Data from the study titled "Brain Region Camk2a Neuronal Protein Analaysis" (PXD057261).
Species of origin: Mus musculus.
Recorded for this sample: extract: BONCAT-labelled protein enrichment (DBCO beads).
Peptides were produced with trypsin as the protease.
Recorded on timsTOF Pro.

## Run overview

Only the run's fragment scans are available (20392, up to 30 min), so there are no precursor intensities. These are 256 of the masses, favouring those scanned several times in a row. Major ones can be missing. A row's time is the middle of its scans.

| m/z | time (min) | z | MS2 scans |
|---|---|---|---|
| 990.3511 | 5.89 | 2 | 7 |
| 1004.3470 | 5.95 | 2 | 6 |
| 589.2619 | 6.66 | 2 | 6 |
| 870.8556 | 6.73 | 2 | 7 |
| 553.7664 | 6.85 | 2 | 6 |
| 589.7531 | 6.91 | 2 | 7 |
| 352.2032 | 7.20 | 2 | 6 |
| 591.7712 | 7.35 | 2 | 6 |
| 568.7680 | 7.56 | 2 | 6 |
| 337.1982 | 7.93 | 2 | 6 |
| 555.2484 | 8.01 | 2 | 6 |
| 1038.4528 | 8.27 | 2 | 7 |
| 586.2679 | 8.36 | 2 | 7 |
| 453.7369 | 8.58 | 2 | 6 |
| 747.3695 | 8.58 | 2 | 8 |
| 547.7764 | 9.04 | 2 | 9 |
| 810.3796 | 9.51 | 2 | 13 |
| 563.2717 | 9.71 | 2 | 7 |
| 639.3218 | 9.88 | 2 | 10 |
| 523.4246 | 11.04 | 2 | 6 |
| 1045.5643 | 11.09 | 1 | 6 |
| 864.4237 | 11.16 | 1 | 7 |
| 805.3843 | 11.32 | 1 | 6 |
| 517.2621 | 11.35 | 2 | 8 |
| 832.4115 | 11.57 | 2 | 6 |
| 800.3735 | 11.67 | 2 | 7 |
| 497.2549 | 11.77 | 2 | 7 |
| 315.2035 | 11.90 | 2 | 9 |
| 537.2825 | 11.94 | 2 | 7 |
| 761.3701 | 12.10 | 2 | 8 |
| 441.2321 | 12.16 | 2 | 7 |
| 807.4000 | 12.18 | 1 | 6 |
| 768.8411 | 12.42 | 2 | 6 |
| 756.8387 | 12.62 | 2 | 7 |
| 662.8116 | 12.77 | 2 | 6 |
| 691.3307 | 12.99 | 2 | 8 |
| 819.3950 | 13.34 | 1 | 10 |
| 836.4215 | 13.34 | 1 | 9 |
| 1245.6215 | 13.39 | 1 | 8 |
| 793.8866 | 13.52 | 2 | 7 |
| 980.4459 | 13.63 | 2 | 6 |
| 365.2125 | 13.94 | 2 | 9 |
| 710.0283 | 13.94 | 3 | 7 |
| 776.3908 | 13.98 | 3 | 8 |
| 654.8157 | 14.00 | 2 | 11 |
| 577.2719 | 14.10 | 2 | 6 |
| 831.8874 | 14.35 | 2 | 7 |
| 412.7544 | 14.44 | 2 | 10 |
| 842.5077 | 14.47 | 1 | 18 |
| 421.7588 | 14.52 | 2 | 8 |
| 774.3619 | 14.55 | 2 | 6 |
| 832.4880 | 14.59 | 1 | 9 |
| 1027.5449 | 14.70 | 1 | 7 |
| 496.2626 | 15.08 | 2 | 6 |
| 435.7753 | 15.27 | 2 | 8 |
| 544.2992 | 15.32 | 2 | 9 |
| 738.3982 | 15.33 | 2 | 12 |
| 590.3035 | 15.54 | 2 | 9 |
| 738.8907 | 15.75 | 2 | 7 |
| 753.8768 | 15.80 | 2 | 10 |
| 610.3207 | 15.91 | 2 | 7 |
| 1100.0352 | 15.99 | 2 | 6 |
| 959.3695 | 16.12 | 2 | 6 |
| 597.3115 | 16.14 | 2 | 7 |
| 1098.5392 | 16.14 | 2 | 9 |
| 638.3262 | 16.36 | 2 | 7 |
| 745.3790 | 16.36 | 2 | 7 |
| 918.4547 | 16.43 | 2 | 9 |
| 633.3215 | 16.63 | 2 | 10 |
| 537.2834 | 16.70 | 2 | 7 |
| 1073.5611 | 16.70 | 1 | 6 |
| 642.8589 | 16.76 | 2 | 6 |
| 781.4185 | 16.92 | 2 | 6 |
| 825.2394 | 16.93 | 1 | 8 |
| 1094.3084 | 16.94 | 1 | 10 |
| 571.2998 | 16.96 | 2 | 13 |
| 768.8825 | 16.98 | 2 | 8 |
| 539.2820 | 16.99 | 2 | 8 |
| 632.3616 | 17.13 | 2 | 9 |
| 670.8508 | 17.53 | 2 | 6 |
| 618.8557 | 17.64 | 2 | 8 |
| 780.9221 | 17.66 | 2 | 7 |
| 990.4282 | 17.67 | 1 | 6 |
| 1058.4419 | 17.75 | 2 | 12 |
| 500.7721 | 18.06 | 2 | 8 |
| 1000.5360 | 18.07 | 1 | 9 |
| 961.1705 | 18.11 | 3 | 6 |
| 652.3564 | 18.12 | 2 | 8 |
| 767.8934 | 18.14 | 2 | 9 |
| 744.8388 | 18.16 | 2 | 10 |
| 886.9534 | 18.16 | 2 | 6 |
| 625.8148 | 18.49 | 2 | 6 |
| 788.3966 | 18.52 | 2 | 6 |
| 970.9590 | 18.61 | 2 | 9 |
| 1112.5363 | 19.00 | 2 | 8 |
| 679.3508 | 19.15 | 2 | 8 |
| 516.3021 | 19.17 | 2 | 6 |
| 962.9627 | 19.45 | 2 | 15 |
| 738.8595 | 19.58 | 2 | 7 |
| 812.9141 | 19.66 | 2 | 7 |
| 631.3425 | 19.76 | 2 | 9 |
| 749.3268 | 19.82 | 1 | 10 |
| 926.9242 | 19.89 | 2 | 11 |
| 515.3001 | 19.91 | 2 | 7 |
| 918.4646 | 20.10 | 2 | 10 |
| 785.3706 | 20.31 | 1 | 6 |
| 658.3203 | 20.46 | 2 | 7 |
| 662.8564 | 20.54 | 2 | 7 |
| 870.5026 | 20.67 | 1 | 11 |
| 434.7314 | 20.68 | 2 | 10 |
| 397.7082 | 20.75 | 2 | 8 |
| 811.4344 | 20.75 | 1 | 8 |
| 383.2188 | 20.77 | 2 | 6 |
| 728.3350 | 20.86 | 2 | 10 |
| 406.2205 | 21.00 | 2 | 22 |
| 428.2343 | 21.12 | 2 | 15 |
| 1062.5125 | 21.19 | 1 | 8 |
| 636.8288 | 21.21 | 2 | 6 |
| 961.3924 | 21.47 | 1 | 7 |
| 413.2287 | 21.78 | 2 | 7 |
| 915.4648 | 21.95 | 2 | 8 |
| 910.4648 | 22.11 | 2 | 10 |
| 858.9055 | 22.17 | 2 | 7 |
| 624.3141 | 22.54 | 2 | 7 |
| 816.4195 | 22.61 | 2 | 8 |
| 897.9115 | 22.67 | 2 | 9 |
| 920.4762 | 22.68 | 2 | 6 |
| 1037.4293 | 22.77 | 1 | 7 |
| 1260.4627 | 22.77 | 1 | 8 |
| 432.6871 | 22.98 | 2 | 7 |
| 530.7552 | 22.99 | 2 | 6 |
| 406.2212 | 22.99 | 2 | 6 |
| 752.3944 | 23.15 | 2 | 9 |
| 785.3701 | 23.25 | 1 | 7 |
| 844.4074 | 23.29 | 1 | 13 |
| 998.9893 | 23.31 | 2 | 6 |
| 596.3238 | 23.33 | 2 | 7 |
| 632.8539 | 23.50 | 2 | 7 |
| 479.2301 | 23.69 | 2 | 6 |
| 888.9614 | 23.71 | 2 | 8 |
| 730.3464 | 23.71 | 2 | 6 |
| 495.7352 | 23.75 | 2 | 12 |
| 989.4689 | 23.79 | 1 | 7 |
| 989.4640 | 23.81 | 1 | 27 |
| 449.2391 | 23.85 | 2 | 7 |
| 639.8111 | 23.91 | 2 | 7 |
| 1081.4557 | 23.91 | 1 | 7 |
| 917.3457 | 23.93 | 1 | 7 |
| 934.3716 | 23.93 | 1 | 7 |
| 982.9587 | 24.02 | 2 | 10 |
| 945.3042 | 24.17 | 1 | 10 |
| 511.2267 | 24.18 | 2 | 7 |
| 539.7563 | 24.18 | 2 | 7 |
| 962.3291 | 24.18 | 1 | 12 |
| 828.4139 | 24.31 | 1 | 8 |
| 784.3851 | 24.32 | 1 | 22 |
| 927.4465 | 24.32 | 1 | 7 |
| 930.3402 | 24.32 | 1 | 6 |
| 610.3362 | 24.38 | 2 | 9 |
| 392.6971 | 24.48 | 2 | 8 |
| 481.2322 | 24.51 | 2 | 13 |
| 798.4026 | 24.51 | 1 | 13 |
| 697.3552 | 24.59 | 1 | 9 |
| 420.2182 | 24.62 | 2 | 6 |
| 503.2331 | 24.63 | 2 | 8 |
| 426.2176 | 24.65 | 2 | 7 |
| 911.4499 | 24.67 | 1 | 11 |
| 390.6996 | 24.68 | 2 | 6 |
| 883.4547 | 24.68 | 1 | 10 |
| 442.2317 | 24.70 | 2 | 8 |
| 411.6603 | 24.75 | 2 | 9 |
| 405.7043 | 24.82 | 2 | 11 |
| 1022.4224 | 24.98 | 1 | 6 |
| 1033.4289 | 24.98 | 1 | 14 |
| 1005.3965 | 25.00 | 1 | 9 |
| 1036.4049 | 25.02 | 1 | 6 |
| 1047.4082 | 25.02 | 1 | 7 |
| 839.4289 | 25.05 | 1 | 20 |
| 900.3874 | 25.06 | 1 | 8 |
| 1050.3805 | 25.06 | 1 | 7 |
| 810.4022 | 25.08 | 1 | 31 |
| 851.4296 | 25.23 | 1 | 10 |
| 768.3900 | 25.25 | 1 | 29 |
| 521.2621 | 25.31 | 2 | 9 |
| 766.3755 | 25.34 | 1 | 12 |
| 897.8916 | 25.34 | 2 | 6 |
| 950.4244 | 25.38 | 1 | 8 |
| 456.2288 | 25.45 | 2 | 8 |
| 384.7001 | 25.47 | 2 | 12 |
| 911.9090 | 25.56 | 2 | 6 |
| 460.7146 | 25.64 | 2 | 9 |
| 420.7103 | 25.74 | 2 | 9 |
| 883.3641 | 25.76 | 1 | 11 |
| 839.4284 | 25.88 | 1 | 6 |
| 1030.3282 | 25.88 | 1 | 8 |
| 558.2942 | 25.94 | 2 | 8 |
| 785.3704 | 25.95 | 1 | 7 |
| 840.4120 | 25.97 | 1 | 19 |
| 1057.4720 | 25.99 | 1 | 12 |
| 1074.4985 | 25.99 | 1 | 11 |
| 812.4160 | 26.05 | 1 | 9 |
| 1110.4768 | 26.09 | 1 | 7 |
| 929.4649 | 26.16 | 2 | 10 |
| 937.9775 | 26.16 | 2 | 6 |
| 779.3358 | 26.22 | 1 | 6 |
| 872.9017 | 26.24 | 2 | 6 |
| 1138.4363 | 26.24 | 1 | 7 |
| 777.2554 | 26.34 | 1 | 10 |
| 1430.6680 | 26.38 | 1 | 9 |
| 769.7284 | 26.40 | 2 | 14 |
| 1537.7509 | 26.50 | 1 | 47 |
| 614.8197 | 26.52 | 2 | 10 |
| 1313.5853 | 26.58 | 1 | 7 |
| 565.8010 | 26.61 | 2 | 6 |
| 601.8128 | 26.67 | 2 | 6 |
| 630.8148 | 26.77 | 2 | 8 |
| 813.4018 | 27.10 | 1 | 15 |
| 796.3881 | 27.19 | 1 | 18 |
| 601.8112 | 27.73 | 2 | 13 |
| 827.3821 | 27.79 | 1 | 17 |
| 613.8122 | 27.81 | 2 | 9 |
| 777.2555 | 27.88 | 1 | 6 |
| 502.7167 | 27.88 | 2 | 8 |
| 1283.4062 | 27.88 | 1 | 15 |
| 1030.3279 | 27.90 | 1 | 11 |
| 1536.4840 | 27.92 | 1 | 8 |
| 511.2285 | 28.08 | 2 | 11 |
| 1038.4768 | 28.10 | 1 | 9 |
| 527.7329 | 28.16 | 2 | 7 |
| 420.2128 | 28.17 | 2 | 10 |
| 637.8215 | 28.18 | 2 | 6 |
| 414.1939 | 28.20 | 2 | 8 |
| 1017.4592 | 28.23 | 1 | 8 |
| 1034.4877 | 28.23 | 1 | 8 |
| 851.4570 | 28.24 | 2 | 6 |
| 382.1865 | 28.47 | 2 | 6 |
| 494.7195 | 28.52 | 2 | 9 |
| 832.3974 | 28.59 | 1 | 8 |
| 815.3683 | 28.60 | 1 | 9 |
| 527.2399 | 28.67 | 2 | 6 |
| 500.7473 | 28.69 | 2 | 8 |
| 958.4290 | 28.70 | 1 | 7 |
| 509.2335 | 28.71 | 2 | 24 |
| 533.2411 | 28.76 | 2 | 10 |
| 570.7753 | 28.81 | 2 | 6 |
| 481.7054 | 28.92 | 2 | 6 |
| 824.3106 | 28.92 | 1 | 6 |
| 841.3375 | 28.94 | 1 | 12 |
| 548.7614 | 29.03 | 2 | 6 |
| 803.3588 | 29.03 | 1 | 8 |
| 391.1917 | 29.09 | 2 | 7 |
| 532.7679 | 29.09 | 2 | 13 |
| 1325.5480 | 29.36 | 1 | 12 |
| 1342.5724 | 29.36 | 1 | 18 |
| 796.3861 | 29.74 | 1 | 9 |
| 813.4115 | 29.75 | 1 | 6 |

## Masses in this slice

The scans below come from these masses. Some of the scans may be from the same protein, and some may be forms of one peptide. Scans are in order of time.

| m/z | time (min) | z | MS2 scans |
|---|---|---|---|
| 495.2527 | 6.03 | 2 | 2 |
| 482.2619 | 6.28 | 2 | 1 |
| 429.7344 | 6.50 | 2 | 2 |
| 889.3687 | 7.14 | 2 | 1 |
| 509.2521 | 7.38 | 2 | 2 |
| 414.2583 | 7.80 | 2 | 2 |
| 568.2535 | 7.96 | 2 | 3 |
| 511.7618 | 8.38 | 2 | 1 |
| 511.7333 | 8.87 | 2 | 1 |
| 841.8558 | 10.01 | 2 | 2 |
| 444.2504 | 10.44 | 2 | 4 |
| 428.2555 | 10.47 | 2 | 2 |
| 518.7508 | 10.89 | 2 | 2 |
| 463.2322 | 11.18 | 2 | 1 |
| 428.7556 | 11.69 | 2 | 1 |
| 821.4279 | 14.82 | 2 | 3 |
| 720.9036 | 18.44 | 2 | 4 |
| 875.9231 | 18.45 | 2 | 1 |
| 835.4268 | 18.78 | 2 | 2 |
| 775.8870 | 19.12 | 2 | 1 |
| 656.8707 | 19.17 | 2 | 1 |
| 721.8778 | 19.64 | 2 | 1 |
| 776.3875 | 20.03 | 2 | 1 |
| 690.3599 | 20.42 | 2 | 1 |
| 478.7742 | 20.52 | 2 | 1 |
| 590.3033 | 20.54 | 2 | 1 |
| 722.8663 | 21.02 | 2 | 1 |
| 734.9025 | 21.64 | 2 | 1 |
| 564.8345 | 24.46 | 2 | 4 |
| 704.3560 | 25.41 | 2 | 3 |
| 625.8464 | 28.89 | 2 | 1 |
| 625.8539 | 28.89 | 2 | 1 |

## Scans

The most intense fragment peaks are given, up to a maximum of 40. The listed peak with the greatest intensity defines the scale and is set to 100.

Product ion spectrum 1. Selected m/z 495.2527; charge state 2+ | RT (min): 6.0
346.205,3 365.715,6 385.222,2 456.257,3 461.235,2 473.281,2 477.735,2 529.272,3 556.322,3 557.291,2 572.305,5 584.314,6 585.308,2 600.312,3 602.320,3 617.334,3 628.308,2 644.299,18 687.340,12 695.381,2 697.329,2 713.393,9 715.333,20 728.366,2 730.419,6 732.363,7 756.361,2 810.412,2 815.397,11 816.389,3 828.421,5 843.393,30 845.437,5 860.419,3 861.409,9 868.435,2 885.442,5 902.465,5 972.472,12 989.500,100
Best match: SGDLRDAQK (0.99)
Fragment annotation: y3 = 346.205, y6(2+) = 365.715, LRDA internal = 456.257, y4 = 461.235, b5 = 529.272, y5-17 = 600.312, y5 = 617.334, b6 = 644.299, a7 = 687.340, b7-18 = 697.329, y6-17 = 713.393, b7 = 715.333, y6 = 730.419, a8 = 815.397, y7-17 = 828.421, b8 = 843.393, y7 = 845.437, y8-17 = 885.442, y8 = 902.465, p = 989.500

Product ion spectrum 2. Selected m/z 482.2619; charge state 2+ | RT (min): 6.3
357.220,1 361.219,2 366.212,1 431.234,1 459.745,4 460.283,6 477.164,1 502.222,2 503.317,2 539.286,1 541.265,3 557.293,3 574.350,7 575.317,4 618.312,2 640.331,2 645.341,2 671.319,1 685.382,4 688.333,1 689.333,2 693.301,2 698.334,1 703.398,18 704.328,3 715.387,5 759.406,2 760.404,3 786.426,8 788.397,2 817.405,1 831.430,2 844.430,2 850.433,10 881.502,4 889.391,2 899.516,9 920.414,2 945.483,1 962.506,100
Best match: LM[Oxidation]EAEKVK (0.99)
Fragment annotation: y4 = 503.317, y5 = 574.350, y6-18 = 685.382, y6 = 703.398, b7 = 817.405, y7 = 850.433

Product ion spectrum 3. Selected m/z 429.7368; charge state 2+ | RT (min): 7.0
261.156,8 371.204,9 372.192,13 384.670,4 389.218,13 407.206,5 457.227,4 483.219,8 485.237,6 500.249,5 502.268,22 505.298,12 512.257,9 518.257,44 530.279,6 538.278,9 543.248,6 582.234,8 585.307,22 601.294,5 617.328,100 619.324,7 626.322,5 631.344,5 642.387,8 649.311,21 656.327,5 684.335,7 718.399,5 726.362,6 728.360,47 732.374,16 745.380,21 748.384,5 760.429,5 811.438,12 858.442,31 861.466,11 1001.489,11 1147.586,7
Best match: LQVEQNK (0.99)
Fragment annotation: y2 = 261.156, y3-18 = 371.204, y3-17 = 372.192, y3 = 389.218, QVEQ internal = 485.237, y4-18 = 500.249, y4 = 518.257, y5 = 617.328, y6-17 = 728.360, y6 = 745.380

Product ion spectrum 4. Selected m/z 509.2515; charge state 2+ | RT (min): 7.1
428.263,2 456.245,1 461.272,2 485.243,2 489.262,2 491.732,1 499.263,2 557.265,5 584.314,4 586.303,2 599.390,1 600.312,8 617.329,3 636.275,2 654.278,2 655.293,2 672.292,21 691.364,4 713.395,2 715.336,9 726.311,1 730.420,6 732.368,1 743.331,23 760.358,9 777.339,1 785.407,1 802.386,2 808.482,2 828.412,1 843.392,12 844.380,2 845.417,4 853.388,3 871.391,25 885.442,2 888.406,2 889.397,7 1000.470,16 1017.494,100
Compared with scan 1, the neutral mass is about 28.00 Da heavier. Shared peaks include that scan's y5 and y6. Moved by the same mass: scan 1's b5 to 557.265, b6 to 672.292, b7 to 743.331, b8 to 871.391.
Best match: [Formyl]-SGDLRDAQK (0.85)
Fragment annotation: b5 = 557.265, y5-17 = 600.312, y5 = 617.329, b6-18 = 654.278, b6 = 672.292, y6-17 = 713.395, a7 = 715.336, b7-17 = 726.311, y6 = 730.420, b7 = 743.331, y7-17 = 828.412, a8 = 843.392, b8-18 = 853.388, b8 = 871.391, y8-17 = 885.442, p = 1017.494

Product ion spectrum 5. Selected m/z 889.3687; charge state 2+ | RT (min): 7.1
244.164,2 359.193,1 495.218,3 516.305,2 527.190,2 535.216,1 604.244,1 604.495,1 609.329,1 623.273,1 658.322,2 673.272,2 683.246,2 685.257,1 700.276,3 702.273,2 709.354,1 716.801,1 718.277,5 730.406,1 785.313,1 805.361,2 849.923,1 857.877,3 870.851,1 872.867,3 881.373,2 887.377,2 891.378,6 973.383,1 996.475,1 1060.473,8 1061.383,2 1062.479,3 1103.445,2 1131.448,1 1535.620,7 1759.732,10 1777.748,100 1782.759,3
Best match: LENC[Carbamidomethyl]SNPASM[Oxidation]GNQDPK (0.90)
Fragment annotation: y2 = 244.164, y3 = 359.193, b5 = 604.244, y6 = 658.322, b6-18 = 700.276, b6 = 718.277, y7 = 805.361, y10-64 = 996.475, y10 = 1060.473, y14 = 1535.620, p = 1777.748

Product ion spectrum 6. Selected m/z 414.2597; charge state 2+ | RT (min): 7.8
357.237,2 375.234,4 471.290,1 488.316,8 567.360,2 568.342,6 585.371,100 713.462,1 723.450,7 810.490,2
Best match: NKPLISR (0.99)
Fragment annotation: y6(2+) = 357.237, y3 = 375.234, y4-17 = 471.290, y4 = 488.316, y5-18 = 567.360, y5-17 = 568.342, y5 = 585.371, y6 = 713.462

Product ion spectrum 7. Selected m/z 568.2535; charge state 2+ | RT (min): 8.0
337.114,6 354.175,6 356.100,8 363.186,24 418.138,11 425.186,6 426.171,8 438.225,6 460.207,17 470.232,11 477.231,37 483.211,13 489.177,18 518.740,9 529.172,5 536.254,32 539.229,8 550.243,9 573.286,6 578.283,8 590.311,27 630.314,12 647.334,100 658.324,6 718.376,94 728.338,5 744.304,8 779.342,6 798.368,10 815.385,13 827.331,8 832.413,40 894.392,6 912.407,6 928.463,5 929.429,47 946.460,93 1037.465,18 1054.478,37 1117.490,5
Best match: [Acetyl]-M[Oxidation]NNAGLNSEK (0.99)
Fragment annotation: y3 = 363.186, b3 = 418.138, y4-17 = 460.207, y4 = 477.231, b4 = 489.177, b5-17 = 529.172, p-64(2+) = 536.254, y5-17 = 573.286, y5 = 590.311, y6-17 = 630.314, y6 = 647.334, y7 = 718.376, y8-17 = 815.385, y8 = 832.413, y9-18 = 928.463, y9-17 = 929.429, y9 = 946.460

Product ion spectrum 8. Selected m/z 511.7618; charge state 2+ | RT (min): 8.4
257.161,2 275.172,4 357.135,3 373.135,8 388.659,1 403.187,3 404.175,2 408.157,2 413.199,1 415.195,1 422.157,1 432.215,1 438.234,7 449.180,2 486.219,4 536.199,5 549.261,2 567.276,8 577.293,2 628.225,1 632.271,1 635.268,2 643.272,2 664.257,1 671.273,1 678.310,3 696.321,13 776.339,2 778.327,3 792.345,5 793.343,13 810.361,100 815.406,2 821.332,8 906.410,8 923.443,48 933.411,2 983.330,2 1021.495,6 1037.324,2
Best match: VLNEEYQK (0.99)
Fragment annotation: y2-18 = 257.161, y2 = 275.172, NEE internal = 373.135, EEY internal = 422.157, y3 = 438.234, LNEE internal = 486.219, NEEY internal = 536.199, y4-18 = 549.261, y4 = 567.276, y5-18 = 678.310, y5 = 696.321, y6-18 = 792.345, y6 = 810.361, y7-17 = 906.410, y7 = 923.443

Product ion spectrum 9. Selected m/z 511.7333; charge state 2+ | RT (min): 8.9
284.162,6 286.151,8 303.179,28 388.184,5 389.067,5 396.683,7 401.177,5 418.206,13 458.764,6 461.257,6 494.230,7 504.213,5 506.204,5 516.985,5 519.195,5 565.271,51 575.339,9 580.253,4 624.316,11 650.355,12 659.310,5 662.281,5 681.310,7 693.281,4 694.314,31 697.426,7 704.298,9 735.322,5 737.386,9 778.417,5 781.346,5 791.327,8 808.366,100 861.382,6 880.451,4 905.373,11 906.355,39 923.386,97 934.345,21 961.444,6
Best match: VDNEFDQR (0.98)
Fragment annotation: y2-17 = 286.151, y2 = 303.179, y3-17 = 401.177, y3 = 418.206, y4 = 565.271, y5 = 694.314, y6-17 = 791.327, y6 = 808.366, y7-18 = 905.373, y7-17 = 906.355, y7 = 923.386

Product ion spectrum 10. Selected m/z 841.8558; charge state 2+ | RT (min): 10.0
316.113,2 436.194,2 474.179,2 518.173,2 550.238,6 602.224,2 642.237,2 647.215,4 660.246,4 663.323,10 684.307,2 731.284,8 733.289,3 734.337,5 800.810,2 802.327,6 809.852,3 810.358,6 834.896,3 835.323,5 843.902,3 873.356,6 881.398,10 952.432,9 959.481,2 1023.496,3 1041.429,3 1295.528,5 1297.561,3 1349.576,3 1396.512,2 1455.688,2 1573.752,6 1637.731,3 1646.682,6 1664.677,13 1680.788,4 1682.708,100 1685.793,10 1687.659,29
Best match: AEDASGEAAAM[Oxidation]LNNM[Oxidation]R (0.99)
Fragment annotation: b3 = 316.113, y3 = 436.194, b5 = 474.179, y4 = 550.238, b7-18 = 642.237, b7 = 660.246, y5 = 663.323, y13(2+) = 684.307, b8 = 731.284, b9 = 802.327, y6 = 810.358, b10 = 873.356, y7 = 881.398, y8 = 952.432, b14-64 = 1297.561, p = 1682.708

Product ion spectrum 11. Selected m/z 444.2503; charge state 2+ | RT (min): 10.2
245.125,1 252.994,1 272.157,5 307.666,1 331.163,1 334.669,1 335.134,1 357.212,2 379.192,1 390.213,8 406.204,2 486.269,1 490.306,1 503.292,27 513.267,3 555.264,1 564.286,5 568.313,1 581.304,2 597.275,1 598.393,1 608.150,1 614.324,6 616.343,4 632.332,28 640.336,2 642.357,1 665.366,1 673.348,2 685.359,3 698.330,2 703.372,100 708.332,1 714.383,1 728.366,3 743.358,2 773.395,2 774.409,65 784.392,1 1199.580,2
Best match: LAAELQSR (0.99)
Fragment annotation: y2-17 = 245.125, y5-18(2+) = 307.666, y7-17(2+) = 379.192, y3 = 390.213, y4-17 = 486.269, y4 = 503.292, y5-18 = 614.324, y5 = 632.332, y6-18 = 685.359, y6 = 703.372, y7 = 774.409

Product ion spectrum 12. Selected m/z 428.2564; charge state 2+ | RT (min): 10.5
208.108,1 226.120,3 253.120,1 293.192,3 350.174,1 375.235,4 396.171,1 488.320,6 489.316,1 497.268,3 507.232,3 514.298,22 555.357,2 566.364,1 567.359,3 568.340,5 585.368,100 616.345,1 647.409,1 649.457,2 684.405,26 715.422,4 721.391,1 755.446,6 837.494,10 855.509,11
Against scan 6, this peptide measures about 27.99 Da heavier. The peaks in common include that scan's y3, y4 and y5.
Best match: [Formyl]-NKPLISR (0.85)
Fragment annotation: y5(2+) = 293.192, y3 = 375.235, y4 = 488.320, y5-18 = 567.359, y5-17 = 568.340, y5 = 585.368, p = 855.509

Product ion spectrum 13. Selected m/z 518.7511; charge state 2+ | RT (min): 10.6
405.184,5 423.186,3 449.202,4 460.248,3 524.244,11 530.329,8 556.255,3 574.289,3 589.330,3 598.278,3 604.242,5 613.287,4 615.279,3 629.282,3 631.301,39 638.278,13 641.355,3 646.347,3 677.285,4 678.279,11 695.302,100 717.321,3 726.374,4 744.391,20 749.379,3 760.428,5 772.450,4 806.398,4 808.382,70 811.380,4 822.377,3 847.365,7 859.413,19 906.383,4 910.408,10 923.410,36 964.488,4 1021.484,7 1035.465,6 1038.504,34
Best match: LDIGNTEM[Oxidation]K (0.99)
Fragment annotation: y3-18 = 405.184, y3 = 423.186, y4 = 524.244, y6-64 = 631.301, y5 = 638.278, y6-18 = 677.285, y6-17 = 678.279, y6 = 695.302, y7 = 808.382, y8-64 = 859.413, y8-17 = 906.383, y8 = 923.410

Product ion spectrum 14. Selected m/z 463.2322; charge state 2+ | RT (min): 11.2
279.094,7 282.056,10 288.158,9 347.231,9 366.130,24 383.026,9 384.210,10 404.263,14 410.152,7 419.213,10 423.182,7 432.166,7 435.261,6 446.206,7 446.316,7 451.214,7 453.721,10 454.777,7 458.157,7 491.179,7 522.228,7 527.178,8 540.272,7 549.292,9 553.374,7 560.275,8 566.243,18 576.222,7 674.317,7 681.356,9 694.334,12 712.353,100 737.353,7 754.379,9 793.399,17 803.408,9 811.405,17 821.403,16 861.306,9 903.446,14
Best match: NVYDSISK (0.65)
Fragment annotation: SIS internal = 288.158, y3 = 347.231, YDS internal = 366.130, y5 = 549.292, b6-18 = 674.317, y6-18 = 694.334, y6 = 712.353, y7-18 = 793.399, y7 = 811.405

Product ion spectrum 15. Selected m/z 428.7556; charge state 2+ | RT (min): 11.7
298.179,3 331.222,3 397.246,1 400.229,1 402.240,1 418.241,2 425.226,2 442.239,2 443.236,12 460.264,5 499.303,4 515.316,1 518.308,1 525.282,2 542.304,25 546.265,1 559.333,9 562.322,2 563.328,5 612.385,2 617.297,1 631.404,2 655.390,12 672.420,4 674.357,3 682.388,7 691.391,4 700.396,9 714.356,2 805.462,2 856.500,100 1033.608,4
Best match: [Formyl]-GVIVERR (0.85)
Fragment annotation: b3 = 298.179, y2 = 331.222, b4 = 397.246, y3-17 = 443.236, y3 = 460.264, y4-17 = 542.304, y4 = 559.333, y5-17 = 655.390, y5 = 672.420, b6 = 682.388, p = 856.500

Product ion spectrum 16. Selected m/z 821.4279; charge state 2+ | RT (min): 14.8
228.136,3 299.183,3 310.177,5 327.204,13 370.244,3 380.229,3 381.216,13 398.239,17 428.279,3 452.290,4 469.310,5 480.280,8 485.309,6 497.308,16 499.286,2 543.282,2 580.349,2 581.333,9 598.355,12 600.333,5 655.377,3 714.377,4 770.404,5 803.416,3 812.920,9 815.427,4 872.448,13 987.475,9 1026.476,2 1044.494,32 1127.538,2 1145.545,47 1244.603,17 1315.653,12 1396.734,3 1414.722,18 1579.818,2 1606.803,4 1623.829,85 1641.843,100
Best match: QVVAVTGDGTNDGPALK (0.99)
Fragment annotation: b2 = 228.136, b3-17 = 310.177, b3 = 327.204, a4 = 370.244, b4-18 = 380.229, b4-17 = 381.216, b4 = 398.239, a5 = 469.310, b5-17 = 480.280, y5 = 485.309, b5 = 497.308, b6-18 = 580.349, b6-17 = 581.333, b6 = 598.355, y6 = 600.333, b7 = 655.377, y7 = 714.377, b8 = 770.404, p-17(2+) = 812.920, y8 = 815.427, y9 = 872.448, y10 = 987.475, y11-18 = 1026.476, y11 = 1044.494, y12-18 = 1127.538, y12 = 1145.545, y13 = 1244.603, y14 = 1315.653, y15 = 1414.722, p = 1641.843

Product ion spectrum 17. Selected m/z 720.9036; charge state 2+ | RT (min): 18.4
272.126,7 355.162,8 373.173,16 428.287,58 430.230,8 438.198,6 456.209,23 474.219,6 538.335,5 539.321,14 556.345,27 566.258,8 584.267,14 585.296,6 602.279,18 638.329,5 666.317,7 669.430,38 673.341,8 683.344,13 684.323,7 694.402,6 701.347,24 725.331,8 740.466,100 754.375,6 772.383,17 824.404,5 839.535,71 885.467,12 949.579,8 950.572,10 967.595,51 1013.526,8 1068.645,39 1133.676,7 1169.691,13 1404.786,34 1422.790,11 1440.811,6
Best match: GDVTTQVALQPALK (0.99)
Fragment annotation: b3 = 272.126, b4-18 = 355.162, b4 = 373.173, y4 = 428.287, VTTQ internal = 430.230, b5-18 = 456.209, b5 = 474.219, y5-17 = 539.321, y5 = 556.345, b6-18 = 584.267, b6 = 602.279, y6 = 669.430, b7-17 = 684.323, b7 = 701.347, y7 = 740.466, b8-18 = 754.375, b8 = 772.383, y8 = 839.535, b9 = 885.467, y9-17 = 950.572, y9 = 967.595, b10 = 1013.526, y10 = 1068.645, y11 = 1169.691, p = 1440.811

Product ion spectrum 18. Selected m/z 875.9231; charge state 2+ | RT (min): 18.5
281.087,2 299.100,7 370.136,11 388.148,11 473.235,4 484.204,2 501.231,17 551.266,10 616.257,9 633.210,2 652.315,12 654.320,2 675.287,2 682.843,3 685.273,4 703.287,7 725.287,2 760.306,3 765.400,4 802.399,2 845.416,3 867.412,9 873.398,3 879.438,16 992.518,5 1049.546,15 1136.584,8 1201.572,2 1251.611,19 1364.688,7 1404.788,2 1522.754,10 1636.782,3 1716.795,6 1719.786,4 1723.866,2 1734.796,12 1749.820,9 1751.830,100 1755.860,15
Best match: NNSAIDSGINLTTDTSK (0.99)
Fragment annotation: b3-17 = 299.100, b4-17 = 370.136, y5 = 551.266, y6 = 652.315, y13(2+) = 682.843, b7-17 = 685.273, y7 = 765.400, p-17(2+) = 867.412, y8 = 879.438, y9 = 992.518, y10 = 1049.546, y11 = 1136.584, y12 = 1251.611, y13 = 1364.688, y15 = 1522.754, y16 = 1636.782

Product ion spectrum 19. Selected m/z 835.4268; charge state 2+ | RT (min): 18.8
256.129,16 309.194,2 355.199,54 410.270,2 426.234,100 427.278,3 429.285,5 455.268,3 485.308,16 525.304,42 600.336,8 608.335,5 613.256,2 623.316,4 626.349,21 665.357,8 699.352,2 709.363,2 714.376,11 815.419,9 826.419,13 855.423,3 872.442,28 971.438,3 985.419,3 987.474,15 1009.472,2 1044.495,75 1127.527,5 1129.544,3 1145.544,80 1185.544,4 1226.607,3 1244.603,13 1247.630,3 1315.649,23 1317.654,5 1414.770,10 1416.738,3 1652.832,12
Relative to scan 16, this peptide measures about 28.00 Da heavier. The peaks in common include that scan's y7, y8, y9, y10, y11, y12, y13 and y14. Moved by the same mass: that scan's b2 to 256.129, b3 to 355.199, b4 to 426.234, b5 to 525.304, b6 to 626.349.
Best match: [Formyl]-QVVAVTGDGTNDGPALK (0.90)
Fragment annotation: b2 = 256.129, b3 = 355.199, b4 = 426.234, y5 = 485.308, b5 = 525.304, y6 = 600.336, b6-18 = 608.335, b6 = 626.349, b7-18 = 665.357, y15-17(2+) = 699.352, y7 = 714.376, y8 = 815.419, p-18(2+) = 826.419, b9 = 855.423, y9 = 872.442, y10 = 987.474, y11 = 1044.495, y12-18 = 1127.527, y12 = 1145.544, b12 = 1185.544, y13-18 = 1226.607, y13 = 1244.603, y14 = 1315.649

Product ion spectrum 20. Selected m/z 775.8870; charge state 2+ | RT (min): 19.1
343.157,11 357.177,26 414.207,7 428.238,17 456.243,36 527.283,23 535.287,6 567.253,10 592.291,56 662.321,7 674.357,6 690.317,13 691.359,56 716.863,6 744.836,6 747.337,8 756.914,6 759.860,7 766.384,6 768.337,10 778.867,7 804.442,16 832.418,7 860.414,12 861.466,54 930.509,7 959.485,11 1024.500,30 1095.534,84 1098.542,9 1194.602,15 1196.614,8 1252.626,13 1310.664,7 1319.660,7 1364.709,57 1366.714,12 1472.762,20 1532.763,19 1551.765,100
Best match: ADIGIAM[Oxidation]GITGSDVSK (0.60)
Fragment annotation: b4 = 357.177, y6 = 592.291, b10 = 959.485, y12 = 1194.602, y14 = 1364.709

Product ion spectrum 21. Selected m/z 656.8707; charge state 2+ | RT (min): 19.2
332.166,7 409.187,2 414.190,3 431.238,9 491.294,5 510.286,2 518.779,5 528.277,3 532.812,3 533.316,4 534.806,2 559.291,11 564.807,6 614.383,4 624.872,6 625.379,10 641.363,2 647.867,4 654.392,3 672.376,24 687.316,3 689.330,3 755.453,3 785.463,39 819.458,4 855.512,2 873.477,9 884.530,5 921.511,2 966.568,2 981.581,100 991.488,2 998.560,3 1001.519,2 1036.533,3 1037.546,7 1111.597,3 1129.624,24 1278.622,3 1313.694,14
Best match: ALM[Oxidation]PVLLQGQAR (0.99)
Fragment annotation: b3 = 332.166, y4 = 431.238, y9(2+) = 491.294, b5 = 528.277, y10-64(2+) = 532.812, y5 = 559.291, y10(2+) = 564.807, p-64(2+) = 624.872, b6 = 641.363, p-18(2+) = 647.867, y6 = 672.376, y7 = 785.463, y8 = 884.530, b9-18 = 921.511, y9 = 981.581, y10-17 = 1111.597

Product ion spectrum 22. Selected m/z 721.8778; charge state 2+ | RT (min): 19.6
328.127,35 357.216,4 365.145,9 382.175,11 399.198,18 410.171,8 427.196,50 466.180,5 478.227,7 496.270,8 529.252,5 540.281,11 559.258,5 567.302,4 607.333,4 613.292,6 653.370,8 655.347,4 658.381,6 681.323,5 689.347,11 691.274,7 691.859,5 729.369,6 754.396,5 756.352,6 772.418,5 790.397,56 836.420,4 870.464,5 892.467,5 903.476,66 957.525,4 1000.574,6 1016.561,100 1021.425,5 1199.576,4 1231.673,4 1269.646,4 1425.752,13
Best match: [Formyl]-GQNVLLTENAEVK (0.35)
Fragment annotation: b3 = 328.127, y3-18 = 357.216, a4 = 399.198, b4-17 = 410.171, b4 = 427.196, b5 = 540.281, b6 = 653.370, y6 = 689.347, y7 = 790.397, y8 = 903.476, y9 = 1016.561

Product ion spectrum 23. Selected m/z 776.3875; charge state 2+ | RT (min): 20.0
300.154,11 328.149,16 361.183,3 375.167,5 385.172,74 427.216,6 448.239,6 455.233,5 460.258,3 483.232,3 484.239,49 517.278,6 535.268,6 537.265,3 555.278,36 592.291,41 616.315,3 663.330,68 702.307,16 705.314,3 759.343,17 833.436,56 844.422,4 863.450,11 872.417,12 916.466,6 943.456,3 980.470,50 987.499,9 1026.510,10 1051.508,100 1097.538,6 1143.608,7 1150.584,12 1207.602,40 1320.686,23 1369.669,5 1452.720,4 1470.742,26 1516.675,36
Best match: ADIGIAM[Oxidation]GITGSDVSK picked at isotope +1 (0.60)
Fragment annotation: b3 = 300.154, y4 = 448.239, y5 = 535.268, y6 = 592.291, y9 = 863.450

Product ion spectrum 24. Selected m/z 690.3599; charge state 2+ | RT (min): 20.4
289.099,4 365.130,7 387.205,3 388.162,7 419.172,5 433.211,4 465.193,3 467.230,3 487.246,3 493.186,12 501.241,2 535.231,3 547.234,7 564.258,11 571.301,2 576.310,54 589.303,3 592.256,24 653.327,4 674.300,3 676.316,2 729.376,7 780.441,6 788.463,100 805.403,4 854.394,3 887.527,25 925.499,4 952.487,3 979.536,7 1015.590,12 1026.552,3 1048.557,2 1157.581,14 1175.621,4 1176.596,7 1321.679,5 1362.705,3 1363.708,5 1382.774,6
Best match: GFC[Carbamidomethyl]QVVISSNLR (0.90)
Fragment annotation: C[Carbamidomethyl]Q internal = 289.099, b3 = 365.130, C[Carbamidomethyl]QV internal = 388.162, a4 = 465.193, b4 = 493.186, FC[Carbamidomethyl]QV internal = 535.231, a5 = 564.258, y5 = 576.310, b5 = 592.256, b6-17 = 674.300, y7 = 788.463, y8 = 887.527, y9 = 1015.590, y10 = 1175.621

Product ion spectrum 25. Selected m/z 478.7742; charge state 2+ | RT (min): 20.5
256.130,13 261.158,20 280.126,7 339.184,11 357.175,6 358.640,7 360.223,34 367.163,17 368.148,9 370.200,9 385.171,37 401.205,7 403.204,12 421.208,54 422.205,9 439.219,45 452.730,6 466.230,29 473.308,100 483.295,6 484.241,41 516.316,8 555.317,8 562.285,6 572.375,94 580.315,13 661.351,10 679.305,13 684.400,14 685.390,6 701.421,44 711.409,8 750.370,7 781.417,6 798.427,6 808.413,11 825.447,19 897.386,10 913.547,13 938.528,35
Best match: [Formyl]-LNEVIVNK (0.85)
Fragment annotation: b2 = 256.130, y2 = 261.158, a3 = 357.175, y3 = 360.223, b3-18 = 367.163, b3-17 = 368.148, b3 = 385.171, b4-18 = 466.230, y4 = 473.308, b4 = 484.241, y5 = 572.375, y6-17 = 684.400, y6 = 701.421, y7-17 = 798.427

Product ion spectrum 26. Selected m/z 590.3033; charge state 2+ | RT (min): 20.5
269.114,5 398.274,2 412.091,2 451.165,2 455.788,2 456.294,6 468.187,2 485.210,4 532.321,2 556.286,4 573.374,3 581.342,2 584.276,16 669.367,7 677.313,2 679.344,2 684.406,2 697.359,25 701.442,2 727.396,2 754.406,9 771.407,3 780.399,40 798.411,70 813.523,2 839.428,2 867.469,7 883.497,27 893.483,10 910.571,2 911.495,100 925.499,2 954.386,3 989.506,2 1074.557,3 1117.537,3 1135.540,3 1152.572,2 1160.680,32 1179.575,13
Best match: [Formyl]-GGGREVITIYS (0.80)
Fragment annotation: y2 = 269.114, b5-17 = 468.187, b5 = 485.210, a6 = 556.286, b6 = 584.276, a7 = 669.367, b7 = 697.359, b8-18 = 780.399, b8 = 798.411, a9 = 883.497, b9-18 = 893.483, b9 = 911.495, b10 = 1074.557

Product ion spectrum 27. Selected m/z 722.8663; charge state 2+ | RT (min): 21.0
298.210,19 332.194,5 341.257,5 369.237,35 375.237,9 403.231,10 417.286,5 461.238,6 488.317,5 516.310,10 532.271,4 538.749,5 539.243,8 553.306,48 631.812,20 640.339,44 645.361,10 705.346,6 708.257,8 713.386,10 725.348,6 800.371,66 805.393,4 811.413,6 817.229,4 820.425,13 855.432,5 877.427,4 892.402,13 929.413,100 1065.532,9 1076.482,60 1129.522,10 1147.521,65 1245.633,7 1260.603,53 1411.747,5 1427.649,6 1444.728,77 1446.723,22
Best match: AILAFEC[Carbamidomethyl]SPSPPR (0.99)
Fragment annotation: b3 = 298.210, LAF internal = 332.194, LAFE internal = 461.238, b5 = 516.310, y9(2+) = 538.749, y5 = 553.306, y6 = 640.339, b6 = 645.361, y7 = 800.371, b7 = 805.393, y8 = 929.413, y9 = 1076.482, y10-18 = 1129.522, y10 = 1147.521, y11 = 1260.603, p = 1444.728

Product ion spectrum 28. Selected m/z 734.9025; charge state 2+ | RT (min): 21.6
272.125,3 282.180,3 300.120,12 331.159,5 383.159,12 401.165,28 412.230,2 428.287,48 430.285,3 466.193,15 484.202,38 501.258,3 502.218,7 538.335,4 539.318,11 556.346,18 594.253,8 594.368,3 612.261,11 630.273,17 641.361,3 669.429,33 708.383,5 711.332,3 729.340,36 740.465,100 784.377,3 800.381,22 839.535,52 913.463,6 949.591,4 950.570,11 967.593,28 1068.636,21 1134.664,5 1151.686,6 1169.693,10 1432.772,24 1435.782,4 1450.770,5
Relative to scan 17, this peptide measures about 28.00 Da heavier. Recurring here: scan 17's y4, y5, y6, y7, y8, y9, y10 and y11. Moved by the same mass: that scan's b3 to 300.120, b4 to 401.165, b5 to 502.218, b6 to 630.273, b7 to 729.340.
Best match: [Formyl]-GDVTTQVALQPALK (0.90)
Fragment annotation: a3 = 272.125, PAL internal = 282.180, b3 = 300.120, TTQ internal = 331.159, b4-18 = 383.159, b4 = 401.165, y4 = 428.287, b5-18 = 484.202, b5 = 502.218, y5-17 = 539.318, y5 = 556.346, b6-18 = 612.261, b6 = 630.273, y6 = 669.429, b7-18 = 711.332, b7 = 729.340, y7 = 740.465, b8 = 800.381, y8 = 839.535, b9 = 913.463, y9-17 = 950.570, y9 = 967.593, y10 = 1068.636, y11-18 = 1151.686, y11 = 1169.693

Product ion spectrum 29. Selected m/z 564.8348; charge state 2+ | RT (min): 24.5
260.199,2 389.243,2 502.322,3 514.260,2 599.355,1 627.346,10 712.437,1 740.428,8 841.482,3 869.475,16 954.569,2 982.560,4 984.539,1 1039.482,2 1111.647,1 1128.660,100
Best match: GEAQKLLELK (0.99)
Fragment annotation: y2 = 260.199, y3 = 389.243, y4 = 502.322, b5 = 514.260, a6 = 599.355, b6 = 627.346, a7 = 712.437, b7 = 740.428, a8 = 841.482, b8 = 869.475, a9 = 954.569, b9 = 982.560, p = 1128.660

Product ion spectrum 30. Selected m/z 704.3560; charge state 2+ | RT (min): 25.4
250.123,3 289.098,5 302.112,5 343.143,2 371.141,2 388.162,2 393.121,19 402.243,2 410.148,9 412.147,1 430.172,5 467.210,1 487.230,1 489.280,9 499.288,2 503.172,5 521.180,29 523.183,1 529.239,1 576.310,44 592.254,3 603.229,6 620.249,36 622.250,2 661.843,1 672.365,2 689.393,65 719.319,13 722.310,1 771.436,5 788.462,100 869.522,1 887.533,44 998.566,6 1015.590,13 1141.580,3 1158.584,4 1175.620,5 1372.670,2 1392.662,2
Relative to scan 24, the neutral mass is about 27.99 Da heavier. Recurring here: scan 24's y5, y7, y8, y9 and y10. Shifted by that mass: scan 24's b3 to 393.121, b4 to 521.180, b5 to 620.249.
Best match: [Formyl]-GFC[Carbamidomethyl]QVVISSNLR (0.90)
Fragment annotation: C[Carbamidomethyl]Q internal = 289.098, C[Carbamidomethyl]QV internal = 388.162, b3 = 393.121, y3 = 402.243, C[Carbamidomethyl]QVV internal = 487.230, y4 = 489.280, y9-18(2+) = 499.288, b4-18 = 503.172, b4 = 521.180, y5 = 576.310, a5 = 592.254, b5-17 = 603.229, b5 = 620.249, y11(2+) = 661.843, y6-17 = 672.365, y6 = 689.393, b6 = 719.319, y7-17 = 771.436, y7 = 788.462, y8-18 = 869.522, y8 = 887.533, y9-17 = 998.566, y9 = 1015.590, y10-17 = 1158.584, y10 = 1175.620

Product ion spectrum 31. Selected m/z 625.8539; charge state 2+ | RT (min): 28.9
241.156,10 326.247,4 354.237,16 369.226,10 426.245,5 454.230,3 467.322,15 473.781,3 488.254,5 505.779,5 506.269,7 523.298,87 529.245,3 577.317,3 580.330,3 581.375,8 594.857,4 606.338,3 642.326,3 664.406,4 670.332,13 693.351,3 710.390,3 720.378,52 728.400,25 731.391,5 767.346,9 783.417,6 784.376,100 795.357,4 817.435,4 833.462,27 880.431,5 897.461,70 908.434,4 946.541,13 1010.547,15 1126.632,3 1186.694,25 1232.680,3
Best match: [Formyl]-LVLLNM[Oxidation]PGPPR (0.90)
Fragment annotation: b2 = 241.156, a3 = 326.247, b3 = 354.237, y3 = 369.226, y4 = 426.245, b4 = 467.322, LLNM[Oxidation] internal = 488.254, y9(2+) = 505.779, y5-17 = 506.269, y5 = 523.298, y6-64 = 606.338, b6-64 = 664.406, y6 = 670.332, b6-18 = 710.390, y7-64 = 720.378, b6 = 728.400, y7-17 = 767.346, y7 = 784.376, y8-64 = 833.462, y8-17 = 880.431, y8 = 897.461, y9-64 = 946.541, y9 = 1010.547

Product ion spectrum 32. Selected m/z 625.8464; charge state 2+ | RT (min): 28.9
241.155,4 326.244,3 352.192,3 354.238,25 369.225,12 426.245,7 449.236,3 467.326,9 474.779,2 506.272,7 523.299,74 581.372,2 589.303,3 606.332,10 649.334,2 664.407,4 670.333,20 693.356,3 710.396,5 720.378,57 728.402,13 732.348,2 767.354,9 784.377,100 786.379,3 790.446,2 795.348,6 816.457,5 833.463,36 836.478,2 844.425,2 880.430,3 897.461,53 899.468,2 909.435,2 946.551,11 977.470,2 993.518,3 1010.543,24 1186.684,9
The same precursor as scan 31 and at about the same time. Shared peaks include scan 31's b6, y3, y4, y5, y6, y7, y8 and y9.
Best match: [Formyl]-LVLLNM[Oxidation]PGPPR (0.85)
Fragment annotation: b2 = 241.155, a3 = 326.244, y3-17 = 352.192, b3 = 354.238, y3 = 369.225, y4 = 426.245, y8(2+) = 449.236, b4 = 467.326, y5-17 = 506.272, y5 = 523.299, b5 = 581.372, y6-64 = 606.332, b6-64 = 664.407, y6 = 670.333, b6-18 = 710.396, y7-64 = 720.378, b6 = 728.402, y7-17 = 767.354, y7 = 784.377, y8-64 = 833.463, y8-17 = 880.430, y8 = 897.461, y9-64 = 946.551, y9-17 = 993.518, y9 = 1010.543

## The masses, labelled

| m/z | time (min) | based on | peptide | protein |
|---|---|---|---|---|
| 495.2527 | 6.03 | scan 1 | SGDLRDAQK | Slc12a5 (or a close relative) |
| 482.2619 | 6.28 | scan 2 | LM[Oxidation]EAEKVK | Slc12a5 (or a close relative) |
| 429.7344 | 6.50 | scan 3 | LQVEQNK | Dst |
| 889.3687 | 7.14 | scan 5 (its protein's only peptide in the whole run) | LENC[Carbamidomethyl]SNPASM[Oxidation]GNQDPK | Zfp37 (rests on one peptide) |
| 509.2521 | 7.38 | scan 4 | [Formyl]-SGDLRDAQK | Slc12a5 (or a close relative) |
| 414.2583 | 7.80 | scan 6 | NKPLISR | Atp2b2 (or a close relative) |
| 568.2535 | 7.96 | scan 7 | [Acetyl]-M[Oxidation]NNAGLNSEK | Blmh |
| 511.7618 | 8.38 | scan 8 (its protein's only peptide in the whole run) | VLNEEYQK | Slc13a5 (rests on one peptide) |
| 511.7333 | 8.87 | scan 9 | VDNEFDQR | Dync1h1 |
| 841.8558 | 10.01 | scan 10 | AEDASGEAAAM[Oxidation]LNNM[Oxidation]R | Slc12a5 |
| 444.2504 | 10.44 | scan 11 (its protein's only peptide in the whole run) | LAAELQSR | Dagla (rests on one peptide) |
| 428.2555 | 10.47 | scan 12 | [Formyl]-NKPLISR | Atp2b2 (or a close relative) |
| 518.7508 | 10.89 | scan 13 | LDIGNTEM[Oxidation]K | Bcap31 |
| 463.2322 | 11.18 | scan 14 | NVYDSISK (uncertain) | Atp2b2 (or a close relative), if the peptide is right |
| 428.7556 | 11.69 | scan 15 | [Formyl]-GVIVERR | Slc12a5 |
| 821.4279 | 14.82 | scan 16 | QVVAVTGDGTNDGPALK | Atp2b2 (or a close relative) |
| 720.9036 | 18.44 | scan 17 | GDVTTQVALQPALK | Sod2 |
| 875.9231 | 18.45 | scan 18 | NNSAIDSGINLTTDTSK | Atp2b2 |
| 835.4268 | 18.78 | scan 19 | [Formyl]-QVVAVTGDGTNDGPALK | Atp2b2 (or a close relative) |
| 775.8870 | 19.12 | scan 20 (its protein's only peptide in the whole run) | ADIGIAM[Oxidation]GITGSDVSK (uncertain) | Atp1a4, if the peptide is right (rests on one peptide) |
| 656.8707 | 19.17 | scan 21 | ALM[Oxidation]PVLLQGQAR | Abhd16a |
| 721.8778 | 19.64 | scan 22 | [Formyl]-GQNVLLTENAEVK (only a guess) | Mink1 (or a close relative), if the peptide is right |
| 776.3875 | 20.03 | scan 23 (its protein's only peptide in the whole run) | ADIGIAM[Oxidation]GITGSDVSK picked at isotope +1 (uncertain) | Atp1a4, if the peptide is right (rests on one peptide) |
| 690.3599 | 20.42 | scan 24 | GFC[Carbamidomethyl]QVVISSNLR | Slc12a5 |
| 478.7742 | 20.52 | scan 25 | [Formyl]-LNEVIVNK | Slc12a5 (or a close relative) |
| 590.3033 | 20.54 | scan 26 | [Formyl]-GGGREVITIYS (uncertain) | Slc12a5 (or a close relative), if the peptide is right |
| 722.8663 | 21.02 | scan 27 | AILAFEC[Carbamidomethyl]SPSPPR | Xkr4 |
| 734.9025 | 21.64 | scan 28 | [Formyl]-GDVTTQVALQPALK | Sod2 |
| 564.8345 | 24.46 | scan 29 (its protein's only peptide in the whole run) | GEAQKLLELK | Spen (rests on one peptide) |
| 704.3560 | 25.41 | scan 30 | [Formyl]-GFC[Carbamidomethyl]QVVISSNLR | Slc12a5 |
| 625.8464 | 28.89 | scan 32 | [Formyl]-LVLLNM[Oxidation]PGPPR | Slc12a5 (or a close relative) |
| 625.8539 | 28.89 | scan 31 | [Formyl]-LVLLNM[Oxidation]PGPPR | Slc12a5 (or a close relative) |

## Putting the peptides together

- Scans 1, 2, 4, 10, 15, 24, 25, 30, 31 and 32: 7 peptides of Solute carrier family 12 member 5 (Slc12a5, Q91V14). These scans cover residues 239-254, 389-395, 444-452, 755-774, 1078-1085 and 1091-1101 of its 1138 residues. 4 of the peptides could also come from a close relative. Scan 26 may belong here too.
- Scans 6, 12, 16, 18 and 19: 3 peptides of Plasma membrane calcium-transporting ATPase 2 (Atp2b2, Q9R0K7). These scans cover residues 768-784, 898-904 and 1164-1180 of its 1198 residues. 2 of the peptides could also come from a close relative. Scan 14 may belong here too.